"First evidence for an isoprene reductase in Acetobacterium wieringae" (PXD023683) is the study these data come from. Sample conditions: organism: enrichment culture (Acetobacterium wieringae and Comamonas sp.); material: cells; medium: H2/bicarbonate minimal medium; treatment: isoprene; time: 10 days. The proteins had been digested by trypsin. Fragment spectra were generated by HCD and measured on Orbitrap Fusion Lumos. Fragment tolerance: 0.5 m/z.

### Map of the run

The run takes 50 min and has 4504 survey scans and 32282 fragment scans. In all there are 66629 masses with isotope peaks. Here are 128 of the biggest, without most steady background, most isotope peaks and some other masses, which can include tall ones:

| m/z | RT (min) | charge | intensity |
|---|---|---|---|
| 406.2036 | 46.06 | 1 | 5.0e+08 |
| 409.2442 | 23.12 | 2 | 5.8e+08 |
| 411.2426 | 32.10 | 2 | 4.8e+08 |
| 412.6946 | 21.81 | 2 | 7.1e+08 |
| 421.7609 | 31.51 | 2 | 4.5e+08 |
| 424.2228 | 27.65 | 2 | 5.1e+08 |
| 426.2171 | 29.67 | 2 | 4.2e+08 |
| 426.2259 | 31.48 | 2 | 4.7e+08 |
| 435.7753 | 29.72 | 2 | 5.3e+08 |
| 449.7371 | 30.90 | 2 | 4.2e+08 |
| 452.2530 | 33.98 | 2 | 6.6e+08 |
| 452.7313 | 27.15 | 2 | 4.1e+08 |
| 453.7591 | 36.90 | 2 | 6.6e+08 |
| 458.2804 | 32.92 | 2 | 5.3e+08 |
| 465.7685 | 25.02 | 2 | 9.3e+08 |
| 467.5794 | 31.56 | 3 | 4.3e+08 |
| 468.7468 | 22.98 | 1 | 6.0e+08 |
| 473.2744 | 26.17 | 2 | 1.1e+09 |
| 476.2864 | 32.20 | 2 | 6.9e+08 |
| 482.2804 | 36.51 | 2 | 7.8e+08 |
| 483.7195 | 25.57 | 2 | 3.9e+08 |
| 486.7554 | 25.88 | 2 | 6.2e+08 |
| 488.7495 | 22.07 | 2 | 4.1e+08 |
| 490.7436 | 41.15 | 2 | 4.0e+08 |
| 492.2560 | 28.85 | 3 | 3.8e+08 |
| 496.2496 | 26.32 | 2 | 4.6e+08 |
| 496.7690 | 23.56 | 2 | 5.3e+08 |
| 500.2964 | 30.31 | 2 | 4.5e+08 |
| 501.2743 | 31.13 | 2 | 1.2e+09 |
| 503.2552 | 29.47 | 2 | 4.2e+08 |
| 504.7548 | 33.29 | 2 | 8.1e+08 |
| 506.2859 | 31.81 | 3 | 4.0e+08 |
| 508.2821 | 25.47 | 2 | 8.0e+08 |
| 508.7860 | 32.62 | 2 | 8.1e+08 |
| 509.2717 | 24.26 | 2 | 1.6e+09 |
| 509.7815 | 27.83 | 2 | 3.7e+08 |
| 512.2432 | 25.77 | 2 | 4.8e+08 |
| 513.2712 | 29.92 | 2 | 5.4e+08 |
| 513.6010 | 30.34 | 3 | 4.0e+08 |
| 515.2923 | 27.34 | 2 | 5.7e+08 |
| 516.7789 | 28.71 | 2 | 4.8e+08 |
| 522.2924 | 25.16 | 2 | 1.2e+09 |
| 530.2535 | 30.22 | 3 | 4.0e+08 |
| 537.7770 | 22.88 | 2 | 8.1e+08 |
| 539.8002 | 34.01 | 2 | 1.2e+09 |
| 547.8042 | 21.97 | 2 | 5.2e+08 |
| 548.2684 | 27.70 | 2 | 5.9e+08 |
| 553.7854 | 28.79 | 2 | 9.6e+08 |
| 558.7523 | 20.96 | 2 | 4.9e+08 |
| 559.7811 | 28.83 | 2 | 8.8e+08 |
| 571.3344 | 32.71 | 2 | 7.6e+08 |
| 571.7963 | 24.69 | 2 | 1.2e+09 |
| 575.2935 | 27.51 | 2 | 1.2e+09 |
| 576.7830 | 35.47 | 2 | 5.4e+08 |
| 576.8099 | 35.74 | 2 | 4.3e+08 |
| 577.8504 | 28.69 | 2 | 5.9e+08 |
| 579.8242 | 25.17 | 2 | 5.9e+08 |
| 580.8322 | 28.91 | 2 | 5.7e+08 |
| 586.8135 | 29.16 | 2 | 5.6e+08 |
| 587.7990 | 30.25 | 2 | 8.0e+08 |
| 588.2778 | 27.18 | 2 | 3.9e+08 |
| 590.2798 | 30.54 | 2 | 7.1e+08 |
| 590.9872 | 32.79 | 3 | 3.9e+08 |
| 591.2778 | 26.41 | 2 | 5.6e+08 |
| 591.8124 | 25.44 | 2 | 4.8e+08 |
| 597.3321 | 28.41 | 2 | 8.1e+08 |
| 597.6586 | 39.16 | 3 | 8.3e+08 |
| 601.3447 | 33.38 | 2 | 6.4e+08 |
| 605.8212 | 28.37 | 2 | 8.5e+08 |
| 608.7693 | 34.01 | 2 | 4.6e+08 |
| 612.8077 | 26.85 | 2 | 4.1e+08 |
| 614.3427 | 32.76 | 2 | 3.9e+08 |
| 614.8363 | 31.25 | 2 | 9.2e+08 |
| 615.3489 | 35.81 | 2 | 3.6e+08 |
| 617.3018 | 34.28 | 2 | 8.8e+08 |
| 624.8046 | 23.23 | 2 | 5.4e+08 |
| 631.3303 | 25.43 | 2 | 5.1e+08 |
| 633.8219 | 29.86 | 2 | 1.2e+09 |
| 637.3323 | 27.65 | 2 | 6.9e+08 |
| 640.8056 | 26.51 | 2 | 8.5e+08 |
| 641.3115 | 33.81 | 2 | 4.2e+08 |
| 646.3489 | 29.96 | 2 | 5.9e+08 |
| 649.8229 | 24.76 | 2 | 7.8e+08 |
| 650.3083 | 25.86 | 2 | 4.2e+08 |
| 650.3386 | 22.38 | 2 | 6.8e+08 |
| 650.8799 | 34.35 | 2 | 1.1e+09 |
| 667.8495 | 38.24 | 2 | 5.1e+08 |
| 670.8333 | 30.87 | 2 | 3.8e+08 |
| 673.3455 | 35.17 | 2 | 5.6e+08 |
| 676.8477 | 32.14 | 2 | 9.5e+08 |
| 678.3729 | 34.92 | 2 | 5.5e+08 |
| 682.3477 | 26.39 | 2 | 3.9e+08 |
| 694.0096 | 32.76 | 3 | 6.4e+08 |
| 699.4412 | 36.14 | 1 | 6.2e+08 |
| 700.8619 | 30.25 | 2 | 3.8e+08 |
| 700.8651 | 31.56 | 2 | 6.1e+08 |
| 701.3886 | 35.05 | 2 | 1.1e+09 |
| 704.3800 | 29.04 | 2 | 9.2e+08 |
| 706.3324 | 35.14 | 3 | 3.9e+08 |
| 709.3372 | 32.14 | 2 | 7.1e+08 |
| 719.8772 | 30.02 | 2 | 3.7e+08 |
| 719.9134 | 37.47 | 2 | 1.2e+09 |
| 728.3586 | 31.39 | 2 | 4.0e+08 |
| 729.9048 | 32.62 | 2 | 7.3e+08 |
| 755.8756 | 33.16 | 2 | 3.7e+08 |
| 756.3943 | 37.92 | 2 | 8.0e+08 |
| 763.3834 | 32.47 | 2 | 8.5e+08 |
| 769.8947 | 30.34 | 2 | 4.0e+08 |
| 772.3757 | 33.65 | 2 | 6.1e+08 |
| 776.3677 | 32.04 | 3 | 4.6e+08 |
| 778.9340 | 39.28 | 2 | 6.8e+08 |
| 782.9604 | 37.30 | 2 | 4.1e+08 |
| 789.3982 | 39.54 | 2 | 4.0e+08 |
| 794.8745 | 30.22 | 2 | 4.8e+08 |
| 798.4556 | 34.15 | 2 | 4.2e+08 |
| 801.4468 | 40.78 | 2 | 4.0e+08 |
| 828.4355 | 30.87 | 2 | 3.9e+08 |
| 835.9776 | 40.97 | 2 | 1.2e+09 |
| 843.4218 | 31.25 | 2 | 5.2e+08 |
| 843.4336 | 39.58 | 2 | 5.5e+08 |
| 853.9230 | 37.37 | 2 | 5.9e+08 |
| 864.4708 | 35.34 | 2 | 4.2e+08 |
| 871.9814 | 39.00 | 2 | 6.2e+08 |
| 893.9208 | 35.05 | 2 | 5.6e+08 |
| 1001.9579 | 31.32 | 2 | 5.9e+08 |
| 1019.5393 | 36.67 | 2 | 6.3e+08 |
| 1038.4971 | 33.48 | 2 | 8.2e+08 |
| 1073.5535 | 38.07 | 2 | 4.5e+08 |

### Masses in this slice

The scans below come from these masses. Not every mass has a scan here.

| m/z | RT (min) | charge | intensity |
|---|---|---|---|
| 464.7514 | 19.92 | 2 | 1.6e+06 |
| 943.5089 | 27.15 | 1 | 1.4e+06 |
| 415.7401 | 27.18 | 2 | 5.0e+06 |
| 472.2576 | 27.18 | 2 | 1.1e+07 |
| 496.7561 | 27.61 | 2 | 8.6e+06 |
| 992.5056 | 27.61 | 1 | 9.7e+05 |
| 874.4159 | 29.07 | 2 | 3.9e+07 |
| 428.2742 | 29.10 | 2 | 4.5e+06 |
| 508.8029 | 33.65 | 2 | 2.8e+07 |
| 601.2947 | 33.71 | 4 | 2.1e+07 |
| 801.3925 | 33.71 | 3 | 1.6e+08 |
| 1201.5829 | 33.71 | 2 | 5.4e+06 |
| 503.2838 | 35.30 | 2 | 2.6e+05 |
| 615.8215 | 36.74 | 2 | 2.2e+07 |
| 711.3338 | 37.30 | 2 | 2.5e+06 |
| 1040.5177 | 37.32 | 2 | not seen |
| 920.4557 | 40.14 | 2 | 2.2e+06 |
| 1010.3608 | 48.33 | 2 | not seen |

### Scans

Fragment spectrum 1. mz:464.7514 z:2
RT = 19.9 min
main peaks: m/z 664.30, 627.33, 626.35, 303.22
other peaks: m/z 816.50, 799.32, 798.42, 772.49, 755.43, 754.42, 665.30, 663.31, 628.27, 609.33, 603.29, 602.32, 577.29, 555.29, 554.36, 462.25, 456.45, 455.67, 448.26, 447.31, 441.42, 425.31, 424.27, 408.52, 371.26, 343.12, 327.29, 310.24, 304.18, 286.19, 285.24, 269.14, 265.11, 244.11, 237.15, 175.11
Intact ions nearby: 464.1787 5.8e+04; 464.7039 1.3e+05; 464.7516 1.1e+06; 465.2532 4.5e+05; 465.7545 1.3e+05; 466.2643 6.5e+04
Peptide: LGRPSDQR
ID confidence: very high
Fragment matches: y1+ +R at 175.11, y2+ +Q at 303.22, y5+ +PSD at 602.32, b3+ +LGR at 327.29, b4+ +P at 424.27, b6+ +SD at 626.35, b7+ +Q at 754.42, y2-H2O+ at 285.24, y2-NH3+ at 286.19, y7-NH3+ at 798.42, b3-NH3+ at 310.24, b6-NH3+ at 609.33, y5+ isotope at 603.29, b6+ isotope at 627.33, b7+ isotope at 755.43, y7-NH3+ isotope at 799.32

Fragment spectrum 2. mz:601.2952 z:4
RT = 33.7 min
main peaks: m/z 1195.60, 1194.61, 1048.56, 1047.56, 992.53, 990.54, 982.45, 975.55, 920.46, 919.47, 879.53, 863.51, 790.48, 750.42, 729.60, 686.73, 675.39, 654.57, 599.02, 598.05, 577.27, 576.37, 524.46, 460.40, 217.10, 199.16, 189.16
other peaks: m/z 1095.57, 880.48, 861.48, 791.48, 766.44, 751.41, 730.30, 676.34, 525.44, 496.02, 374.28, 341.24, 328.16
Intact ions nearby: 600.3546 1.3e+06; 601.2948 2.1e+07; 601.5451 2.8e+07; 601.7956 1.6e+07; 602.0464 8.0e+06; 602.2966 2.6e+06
Peptide: DTEGGAGHGSLIIFGAEDVSDAKR
ID confidence: very high
Fragment matches: y3+ +AKR at 374.28, y5+ +SD at 576.37, y6+ +V at 675.39, y7+ +D at 790.48, y8+ +E at 919.47, y8++ at 460.40, y9+ +A at 990.54, y9++ at 496.02, y10+ +G at 1047.56, y10++ at 524.46, y11+ +F at 1194.61, y11++ at 598.05, y12++ +I at 654.57, y21+++ at 686.73, y22+++ +E at 729.60, b2+ +DT at 217.10, b11+ at 982.45, b12+ +I at 1095.57, b2-H2O+ at 199.16, b3-H2O+ at 328.16, a2+ at 189.16, y5+ isotope at 577.27, y7+ isotope at 791.48, y8+ isotope at 920.46, y10+ isotope at 1048.56, y11+ isotope at 1195.60

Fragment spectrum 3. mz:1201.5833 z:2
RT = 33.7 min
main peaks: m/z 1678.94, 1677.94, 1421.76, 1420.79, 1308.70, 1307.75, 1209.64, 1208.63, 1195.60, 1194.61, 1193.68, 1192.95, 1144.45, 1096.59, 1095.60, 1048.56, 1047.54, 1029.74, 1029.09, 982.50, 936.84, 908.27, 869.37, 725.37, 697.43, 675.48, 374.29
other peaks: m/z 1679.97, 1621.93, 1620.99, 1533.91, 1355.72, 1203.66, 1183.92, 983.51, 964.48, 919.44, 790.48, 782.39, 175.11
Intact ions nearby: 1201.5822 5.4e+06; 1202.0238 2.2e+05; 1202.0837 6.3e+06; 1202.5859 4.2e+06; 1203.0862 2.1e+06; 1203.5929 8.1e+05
The same neutral mass as scan 2, at another charge and at about the same time. The peaks in common include that scan's b11+, b12+, y3+, y6+, y7+, y8+, y10+ and y11+.
Peptide: DTEGGAGHGSLIIFGAEDVSDAKR
ID confidence: very high
Fragment matches: y1+ +R at 175.11, y3+ +AK at 374.29, y6+ +VSD at 675.48, y7+ +D at 790.48, y8+ +E at 919.44, y10+ +GA at 1047.54, y11+ +F at 1194.61, y12+ +I at 1307.75, y13+ +I at 1420.79, y14+ +L at 1533.91, y15+ +S at 1620.99, y16+ +G at 1677.94, y17++ +H at 908.27, y18++ +G at 936.84, y21++ +GGA at 1029.09, y23++ +TE at 1144.45, b8+ at 725.37, b9+ +G at 782.39, b10+ +S at 869.37, b11+ +L at 982.50, b12+ +I at 1095.60, b13+ +I at 1208.63, b14+ +F at 1355.72, b11-H2O+ at 964.48, a8+ at 697.43, parent-H2O++ at 1192.95, b11+ isotope at 983.51, y10+ isotope at 1048.56, b12+ isotope at 1096.59, y11+ isotope at 1195.60, b13+ isotope at 1209.64, y12+ isotope at 1308.70, y13+ isotope at 1421.76, y15+ isotope at 1621.93, y16+ isotope at 1678.94

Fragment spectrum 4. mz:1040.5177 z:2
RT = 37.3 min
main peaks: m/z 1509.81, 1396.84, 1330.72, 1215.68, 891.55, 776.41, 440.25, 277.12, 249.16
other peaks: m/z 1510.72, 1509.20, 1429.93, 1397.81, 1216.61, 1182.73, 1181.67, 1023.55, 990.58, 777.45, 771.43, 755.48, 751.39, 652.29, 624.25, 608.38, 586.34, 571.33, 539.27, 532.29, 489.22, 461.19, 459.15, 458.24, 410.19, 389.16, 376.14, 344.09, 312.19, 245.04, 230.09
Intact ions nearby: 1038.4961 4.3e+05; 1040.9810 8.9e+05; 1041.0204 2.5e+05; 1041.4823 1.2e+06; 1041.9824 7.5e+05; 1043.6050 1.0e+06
Peptide: EVTQIITTDYICNPDNLK
ID confidence: high
Fragment matches: y4+ at 489.22, y5+ +P at 586.34, y12+ at 1396.84, y13+ +I at 1509.81, y13++ at 755.48, b4+ at 458.24, b5+ +I at 571.33, b3-H2O+ at 312.19, b4-H2O+ at 440.25, y12+ isotope at 1397.81, y13+ isotope at 1510.72

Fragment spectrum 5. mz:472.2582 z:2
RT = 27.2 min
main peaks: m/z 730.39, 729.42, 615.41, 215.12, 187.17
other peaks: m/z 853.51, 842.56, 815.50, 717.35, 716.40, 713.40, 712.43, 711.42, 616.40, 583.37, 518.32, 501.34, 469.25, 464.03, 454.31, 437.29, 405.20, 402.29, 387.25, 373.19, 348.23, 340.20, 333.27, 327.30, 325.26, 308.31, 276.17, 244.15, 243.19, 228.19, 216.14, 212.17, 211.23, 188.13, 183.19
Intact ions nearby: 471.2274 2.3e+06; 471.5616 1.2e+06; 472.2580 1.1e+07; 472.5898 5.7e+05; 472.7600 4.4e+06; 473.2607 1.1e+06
Peptide: TLNPIEEK
ID confidence: high
Fragment matches: y2+ +EK at 276.17, y3+ +E at 405.20, y4+ +I at 518.32, y5+ +P at 615.41, y5++ at 308.31, y6+ +N at 729.42, y7+ +L at 842.56, b2+ +TL at 215.12, y3-H2O+ at 387.25, y4-NH3+ at 501.34, y6-H2O+ at 711.42, y6-NH3+ at 712.43, a2+ at 187.17, y5+ isotope at 616.40, y6-NH3+ isotope at 713.40, y6+ isotope at 730.39

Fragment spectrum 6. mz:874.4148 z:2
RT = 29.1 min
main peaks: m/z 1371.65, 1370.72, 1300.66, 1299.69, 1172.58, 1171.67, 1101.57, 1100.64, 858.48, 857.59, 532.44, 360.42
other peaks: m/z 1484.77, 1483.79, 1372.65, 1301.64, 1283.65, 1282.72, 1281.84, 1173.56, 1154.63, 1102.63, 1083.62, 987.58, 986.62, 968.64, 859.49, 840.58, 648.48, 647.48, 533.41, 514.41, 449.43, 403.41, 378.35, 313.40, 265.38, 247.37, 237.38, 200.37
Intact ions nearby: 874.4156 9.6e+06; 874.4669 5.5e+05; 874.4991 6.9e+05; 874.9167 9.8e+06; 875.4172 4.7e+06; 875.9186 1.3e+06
Peptide: YTIAQANEPLDENNR
ID confidence: very high
Fragment matches: y3+ +NNR at 403.41, y4+ +E at 532.44, y5+ +D at 647.48, y7+ +PL at 857.59, y8+ +E at 986.62, y9+ +N at 1100.64, y10+ +A at 1171.67, y11+ +Q at 1299.69, y12+ +A at 1370.72, y13+ +I at 1483.79, b2+ +YT at 265.38, b3+ +I at 378.35, b4+ +A at 449.43, b6+ +QA at 648.48, y4-H2O+ at 514.41, y7-NH3+ at 840.58, y8-H2O+ at 968.64, y10-NH3+ at 1154.63, y11-H2O+ at 1281.84, y11-NH3+ at 1282.72, b2-H2O+ at 247.37, b3-H2O+ at 360.42, a2+ at 237.38, y9-NH3+ or b10-H2O+ at 1083.62, y4+ isotope at 533.41, y7+ isotope at 858.48, y8+ isotope at 987.58, y9+ isotope at 1101.57, y10+ isotope at 1172.58, y11-NH3+ isotope at 1283.65, y11+ isotope at 1300.66, y12+ isotope at 1371.65, y13+ isotope at 1484.77

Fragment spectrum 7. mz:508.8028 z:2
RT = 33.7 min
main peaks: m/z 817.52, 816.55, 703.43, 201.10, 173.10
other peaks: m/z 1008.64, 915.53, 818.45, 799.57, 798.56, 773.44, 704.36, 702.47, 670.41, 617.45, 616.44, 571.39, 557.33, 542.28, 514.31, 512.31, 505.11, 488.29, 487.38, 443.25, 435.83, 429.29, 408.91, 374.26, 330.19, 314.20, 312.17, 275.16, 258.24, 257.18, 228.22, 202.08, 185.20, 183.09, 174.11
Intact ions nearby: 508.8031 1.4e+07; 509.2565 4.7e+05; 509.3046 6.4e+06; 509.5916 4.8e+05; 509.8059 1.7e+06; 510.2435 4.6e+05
Peptide: TVLSELVQK
ID confidence: very high
Fragment matches: y2+ +QK at 275.16, y3+ +V at 374.26, y4+ +L at 487.38, y5+ +E at 616.44, y6+ +S at 703.43, y7+ +L at 816.55, y7++ at 408.91, y8+ +V at 915.53, b2+ +TV at 201.10, b3+ +L at 314.20, y2-H2O+ at 257.18, y7-H2O+ at 798.56, b2-H2O+ at 183.09, b5-H2O+ at 512.31, a2+ at 173.10, y4+ isotope at 488.29, y5+ isotope at 617.45, y6+ isotope at 704.36, y7+ isotope at 817.52

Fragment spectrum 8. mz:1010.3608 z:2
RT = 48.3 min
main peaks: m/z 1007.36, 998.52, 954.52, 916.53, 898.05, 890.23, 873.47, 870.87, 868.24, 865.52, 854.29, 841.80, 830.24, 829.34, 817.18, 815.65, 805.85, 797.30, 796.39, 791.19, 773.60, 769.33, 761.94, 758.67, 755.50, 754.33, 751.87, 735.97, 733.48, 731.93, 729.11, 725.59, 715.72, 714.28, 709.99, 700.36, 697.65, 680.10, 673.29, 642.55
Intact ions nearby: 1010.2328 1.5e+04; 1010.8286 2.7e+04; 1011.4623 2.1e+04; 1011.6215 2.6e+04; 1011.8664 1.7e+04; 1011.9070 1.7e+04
Peptide: unidentified

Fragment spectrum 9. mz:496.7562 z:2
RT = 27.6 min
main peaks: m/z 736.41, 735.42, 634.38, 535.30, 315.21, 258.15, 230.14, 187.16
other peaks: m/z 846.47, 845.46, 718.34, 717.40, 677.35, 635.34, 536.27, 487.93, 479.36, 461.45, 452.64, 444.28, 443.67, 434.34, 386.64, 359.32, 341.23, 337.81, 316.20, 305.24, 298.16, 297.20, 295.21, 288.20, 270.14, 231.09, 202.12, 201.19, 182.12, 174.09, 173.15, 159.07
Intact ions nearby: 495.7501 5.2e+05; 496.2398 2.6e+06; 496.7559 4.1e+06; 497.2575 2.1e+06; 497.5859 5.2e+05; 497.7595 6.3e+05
Peptide: AWTVTEGTK
ID confidence: very high
Fragment matches: y3+ +GTK at 305.24, y4+ +E at 434.34, y5+ +T at 535.30, y6+ +V at 634.38, y7+ +T at 735.42, y8++ +W at 461.45, b2+ +AW at 258.15, b8+ at 846.47, y3-NH3+ at 288.20, b3-H2O+ at 341.23, a2+ or y2-H2O+ at 230.14, b3+ or y7-H2O++ at 359.32, parent-H2O++ at 487.93, Imm-W at 159.07, y5+ isotope at 536.27, y6+ isotope at 635.34, y7+ isotope at 736.41

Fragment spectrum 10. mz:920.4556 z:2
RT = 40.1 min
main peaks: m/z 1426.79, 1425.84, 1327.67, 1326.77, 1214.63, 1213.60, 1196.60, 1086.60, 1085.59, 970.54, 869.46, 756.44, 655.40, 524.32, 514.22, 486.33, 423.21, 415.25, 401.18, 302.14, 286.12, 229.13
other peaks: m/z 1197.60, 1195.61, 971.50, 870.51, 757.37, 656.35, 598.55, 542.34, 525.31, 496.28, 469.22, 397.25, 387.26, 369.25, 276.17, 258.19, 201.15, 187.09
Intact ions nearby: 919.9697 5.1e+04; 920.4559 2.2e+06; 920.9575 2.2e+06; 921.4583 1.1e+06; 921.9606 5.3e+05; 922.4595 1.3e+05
Peptide: IDGEVLQDTITMTFEK
ID confidence: very high
Fragment matches: y2+ +EK at 276.17, y3+ +F at 423.21, y4+ +T at 524.32, y5+ +M at 655.40, y6+ +T at 756.44, y7+ +I at 869.46, y8+ +T at 970.54, y9+ +D at 1085.59, y10+ +Q at 1213.60, y11+ +L at 1326.77, y12+ +V at 1425.84, b2+ +ID at 229.13, b3+ +G at 286.12, b4+ +E at 415.25, b5+ +V at 514.22, b8+ +LQD at 870.51, y10-H2O+ at 1195.61, y10-NH3+ at 1196.60, y10-H2O++ at 598.55, b4-H2O+ at 397.25, b5-H2O+ at 496.28, a2+ at 201.15, a4+ at 387.26, a5+ at 486.33, a3+ or y2-H2O+ at 258.19, y4+ isotope at 525.31, y5+ isotope at 656.35, y6+ isotope at 757.37, y9+ isotope at 1086.60, y10-NH3+ isotope at 1197.60, y10+ isotope at 1214.63, y11+ isotope at 1327.67, y12+ isotope at 1426.79

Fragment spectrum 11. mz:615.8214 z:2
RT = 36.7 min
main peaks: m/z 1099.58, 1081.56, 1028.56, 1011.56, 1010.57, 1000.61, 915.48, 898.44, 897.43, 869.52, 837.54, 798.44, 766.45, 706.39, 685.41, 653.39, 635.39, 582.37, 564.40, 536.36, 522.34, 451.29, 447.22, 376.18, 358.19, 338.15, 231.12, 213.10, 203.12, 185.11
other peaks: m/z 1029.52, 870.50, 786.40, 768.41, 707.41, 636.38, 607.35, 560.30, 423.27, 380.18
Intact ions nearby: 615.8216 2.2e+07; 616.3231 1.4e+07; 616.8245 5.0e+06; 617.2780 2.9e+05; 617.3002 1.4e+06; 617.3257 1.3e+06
Peptide: ETYALAHELAL
ID confidence: very high
Fragment matches: y5+ at 582.37, y6+ +A at 653.39, y7+ +L at 766.45, y8+ +A at 837.54, y9+ +Y at 1000.61, b2+ +ET at 231.12, b7+ at 786.40, b8+ +E at 915.48, b9+ +L at 1028.56, b10+ +A at 1099.58, y2-H2O+ at 185.11, b2-H2O+ at 213.10, b3-H2O+ at 376.18, b4-H2O+ at 447.22, b5-H2O+ at 560.30, b7-H2O+ at 768.41, b8-H2O+ at 897.43, b9-H2O+ at 1010.57, b10-H2O+ at 1081.56, a2+ or y2+ at 203.12, b8-H2O+ isotope at 898.44, b9-H2O+ isotope at 1011.56, b9+ isotope at 1029.52

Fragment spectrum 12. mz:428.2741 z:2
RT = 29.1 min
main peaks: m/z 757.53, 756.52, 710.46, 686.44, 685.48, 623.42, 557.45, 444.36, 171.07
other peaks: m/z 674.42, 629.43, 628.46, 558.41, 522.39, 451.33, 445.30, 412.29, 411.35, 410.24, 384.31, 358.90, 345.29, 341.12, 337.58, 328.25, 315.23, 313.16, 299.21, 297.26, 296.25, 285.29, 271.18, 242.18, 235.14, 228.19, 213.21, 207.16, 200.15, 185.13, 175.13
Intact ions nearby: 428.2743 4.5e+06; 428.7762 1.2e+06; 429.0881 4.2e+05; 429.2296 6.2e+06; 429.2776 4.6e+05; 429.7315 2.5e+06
Peptide: VAGALVAVR
ID confidence: very high
Fragment matches: y1+ +R at 175.13, y3+ +AV at 345.29, y4+ +V at 444.36, y5+ +L at 557.45, y6+ +A at 628.46, y7+ +G at 685.48, y8+ +A at 756.52, b2+ +VA at 171.07, b3+ +G at 228.19, b4+ +A at 299.21, b5+ +L at 412.29, y3-NH3+ at 328.25, a3+ at 200.15, a4+ at 271.18, a5+ at 384.31, y4+ isotope at 445.30, y5+ isotope at 558.41, y6+ isotope at 629.43, y7+ isotope at 686.44, y8+ isotope at 757.53

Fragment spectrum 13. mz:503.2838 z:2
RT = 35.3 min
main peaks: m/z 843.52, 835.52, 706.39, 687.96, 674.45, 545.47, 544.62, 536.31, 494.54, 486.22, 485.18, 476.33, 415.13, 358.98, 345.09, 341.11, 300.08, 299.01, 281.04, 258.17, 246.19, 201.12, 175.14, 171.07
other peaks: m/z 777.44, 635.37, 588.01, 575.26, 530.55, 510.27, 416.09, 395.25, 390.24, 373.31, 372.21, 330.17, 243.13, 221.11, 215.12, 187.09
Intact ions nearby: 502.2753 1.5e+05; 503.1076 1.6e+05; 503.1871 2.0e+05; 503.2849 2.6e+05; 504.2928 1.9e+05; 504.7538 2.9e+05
Peptide: no peptide assigned

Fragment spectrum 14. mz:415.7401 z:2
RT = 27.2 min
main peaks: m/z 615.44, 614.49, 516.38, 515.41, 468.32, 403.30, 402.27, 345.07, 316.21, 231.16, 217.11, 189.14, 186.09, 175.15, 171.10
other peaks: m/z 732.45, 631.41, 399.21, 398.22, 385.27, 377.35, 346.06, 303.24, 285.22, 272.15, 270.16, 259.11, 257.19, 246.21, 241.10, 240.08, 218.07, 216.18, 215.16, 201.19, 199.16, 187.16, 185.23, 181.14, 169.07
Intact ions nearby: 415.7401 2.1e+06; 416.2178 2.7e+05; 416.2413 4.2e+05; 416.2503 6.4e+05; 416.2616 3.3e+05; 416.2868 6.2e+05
Peptide: SEVLGAVR
ID confidence: very high
Fragment matches: y1+ +R at 175.15, y3+ +AV at 345.07, y4+ +G at 402.27, y5+ +L at 515.41, y6+ +V at 614.49, b2+ +SE at 217.11, b3+ +V at 316.21, y2-NH3+ at 257.19, y4-NH3+ at 385.27, b2-H2O+ at 199.16, a2+ at 189.14, y4+ isotope at 403.30, y5+ isotope at 516.38, y6+ isotope at 615.44

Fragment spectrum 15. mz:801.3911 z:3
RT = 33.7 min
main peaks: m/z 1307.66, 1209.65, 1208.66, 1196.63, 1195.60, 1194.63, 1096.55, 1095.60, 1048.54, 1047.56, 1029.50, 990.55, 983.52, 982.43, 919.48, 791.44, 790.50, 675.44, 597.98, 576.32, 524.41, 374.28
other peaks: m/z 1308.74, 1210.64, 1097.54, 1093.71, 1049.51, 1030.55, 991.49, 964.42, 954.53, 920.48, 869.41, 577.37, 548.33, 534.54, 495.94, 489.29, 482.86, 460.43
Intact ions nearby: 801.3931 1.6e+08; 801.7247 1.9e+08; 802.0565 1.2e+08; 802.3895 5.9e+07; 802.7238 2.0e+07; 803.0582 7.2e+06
The same neutral mass as scan 2, at another charge and at about the same time. Shared peaks include that scan's y8+, y8++, y9+, y9++, y10+, y10++, y11+ and y11++.
Peptide: DTEGGAGHGSLIIFGAEDVSDAKR
ID confidence: very high
Fragment matches: y3+ +AKR at 374.28, y4+ +D at 489.29, y5+ +S at 576.32, y6+ +V at 675.44, y7+ +D at 790.50, y8+ +E at 919.48, y8++ at 460.43, y9+ +A at 990.55, y9++ at 495.94, y10+ +G at 1047.56, y10++ at 524.41, y11+ +F at 1194.63, y11++ at 597.98, y12+ +I at 1307.66, y22++ at 1093.71, b10+ at 869.41, b11+ +L at 982.43, b12+ +I at 1095.60, b12++ at 548.33, b13+ +I at 1208.66, b11-H2O+ at 964.42, a11+ at 954.53, y10-H2O+ or y21++ at 1029.50, y5+ isotope at 577.37, y7+ isotope at 791.44, y8+ isotope at 920.48, b11+ isotope at 983.52, y9+ isotope at 991.49, y10+ isotope at 1048.54, b12+ isotope at 1096.55, y11+ isotope at 1195.60, b13+ isotope at 1209.65, y12+ isotope at 1308.74

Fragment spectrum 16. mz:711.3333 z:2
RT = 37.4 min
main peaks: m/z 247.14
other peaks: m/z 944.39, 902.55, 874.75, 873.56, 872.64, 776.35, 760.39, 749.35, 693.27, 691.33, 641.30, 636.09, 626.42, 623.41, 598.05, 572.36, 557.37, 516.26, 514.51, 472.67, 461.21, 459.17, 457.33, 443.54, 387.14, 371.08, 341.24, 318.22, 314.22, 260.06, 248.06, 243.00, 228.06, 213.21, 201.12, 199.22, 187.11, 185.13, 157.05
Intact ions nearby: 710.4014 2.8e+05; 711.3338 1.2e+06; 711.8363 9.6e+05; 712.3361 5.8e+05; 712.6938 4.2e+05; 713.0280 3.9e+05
Peptide: ALEEEFGVSAAAPM
ID confidence: very high
Fragment matches: y2+ +PM at 247.14, y3+ +A at 318.22, b2+ +AL at 185.13, b3+ +E at 314.22, b5+ +EE at 572.36, b7+ +FG at 776.35, b9-H2O+ at 944.39, a6+ at 691.33

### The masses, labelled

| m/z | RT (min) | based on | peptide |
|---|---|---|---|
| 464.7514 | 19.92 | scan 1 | LGRPSDQR |
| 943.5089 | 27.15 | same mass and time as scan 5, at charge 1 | TLNPIEEK |
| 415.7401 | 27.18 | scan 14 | SEVLGAVR |
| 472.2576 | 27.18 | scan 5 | TLNPIEEK |
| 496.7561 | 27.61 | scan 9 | AWTVTEGTK |
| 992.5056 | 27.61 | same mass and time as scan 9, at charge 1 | AWTVTEGTK |
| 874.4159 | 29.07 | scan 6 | YTIAQANEPLDENNR |
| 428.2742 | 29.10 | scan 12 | VAGALVAVR |
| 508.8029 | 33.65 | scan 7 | TVLSELVQK |
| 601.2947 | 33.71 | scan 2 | DTEGGAGHGSLIIFGAEDVSDAKR |
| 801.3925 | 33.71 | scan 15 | DTEGGAGHGSLIIFGAEDVSDAKR |
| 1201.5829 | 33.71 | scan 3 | DTEGGAGHGSLIIFGAEDVSDAKR |
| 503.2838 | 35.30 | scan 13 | unknown |
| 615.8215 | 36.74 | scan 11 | ETYALAHELAL |
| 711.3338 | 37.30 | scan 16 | ALEEEFGVSAAAPM |
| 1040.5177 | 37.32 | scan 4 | EVTQIITTDYICNPDNLK |
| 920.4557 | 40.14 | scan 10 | IDGEVLQDTITMTFEK |
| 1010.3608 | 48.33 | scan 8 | unknown |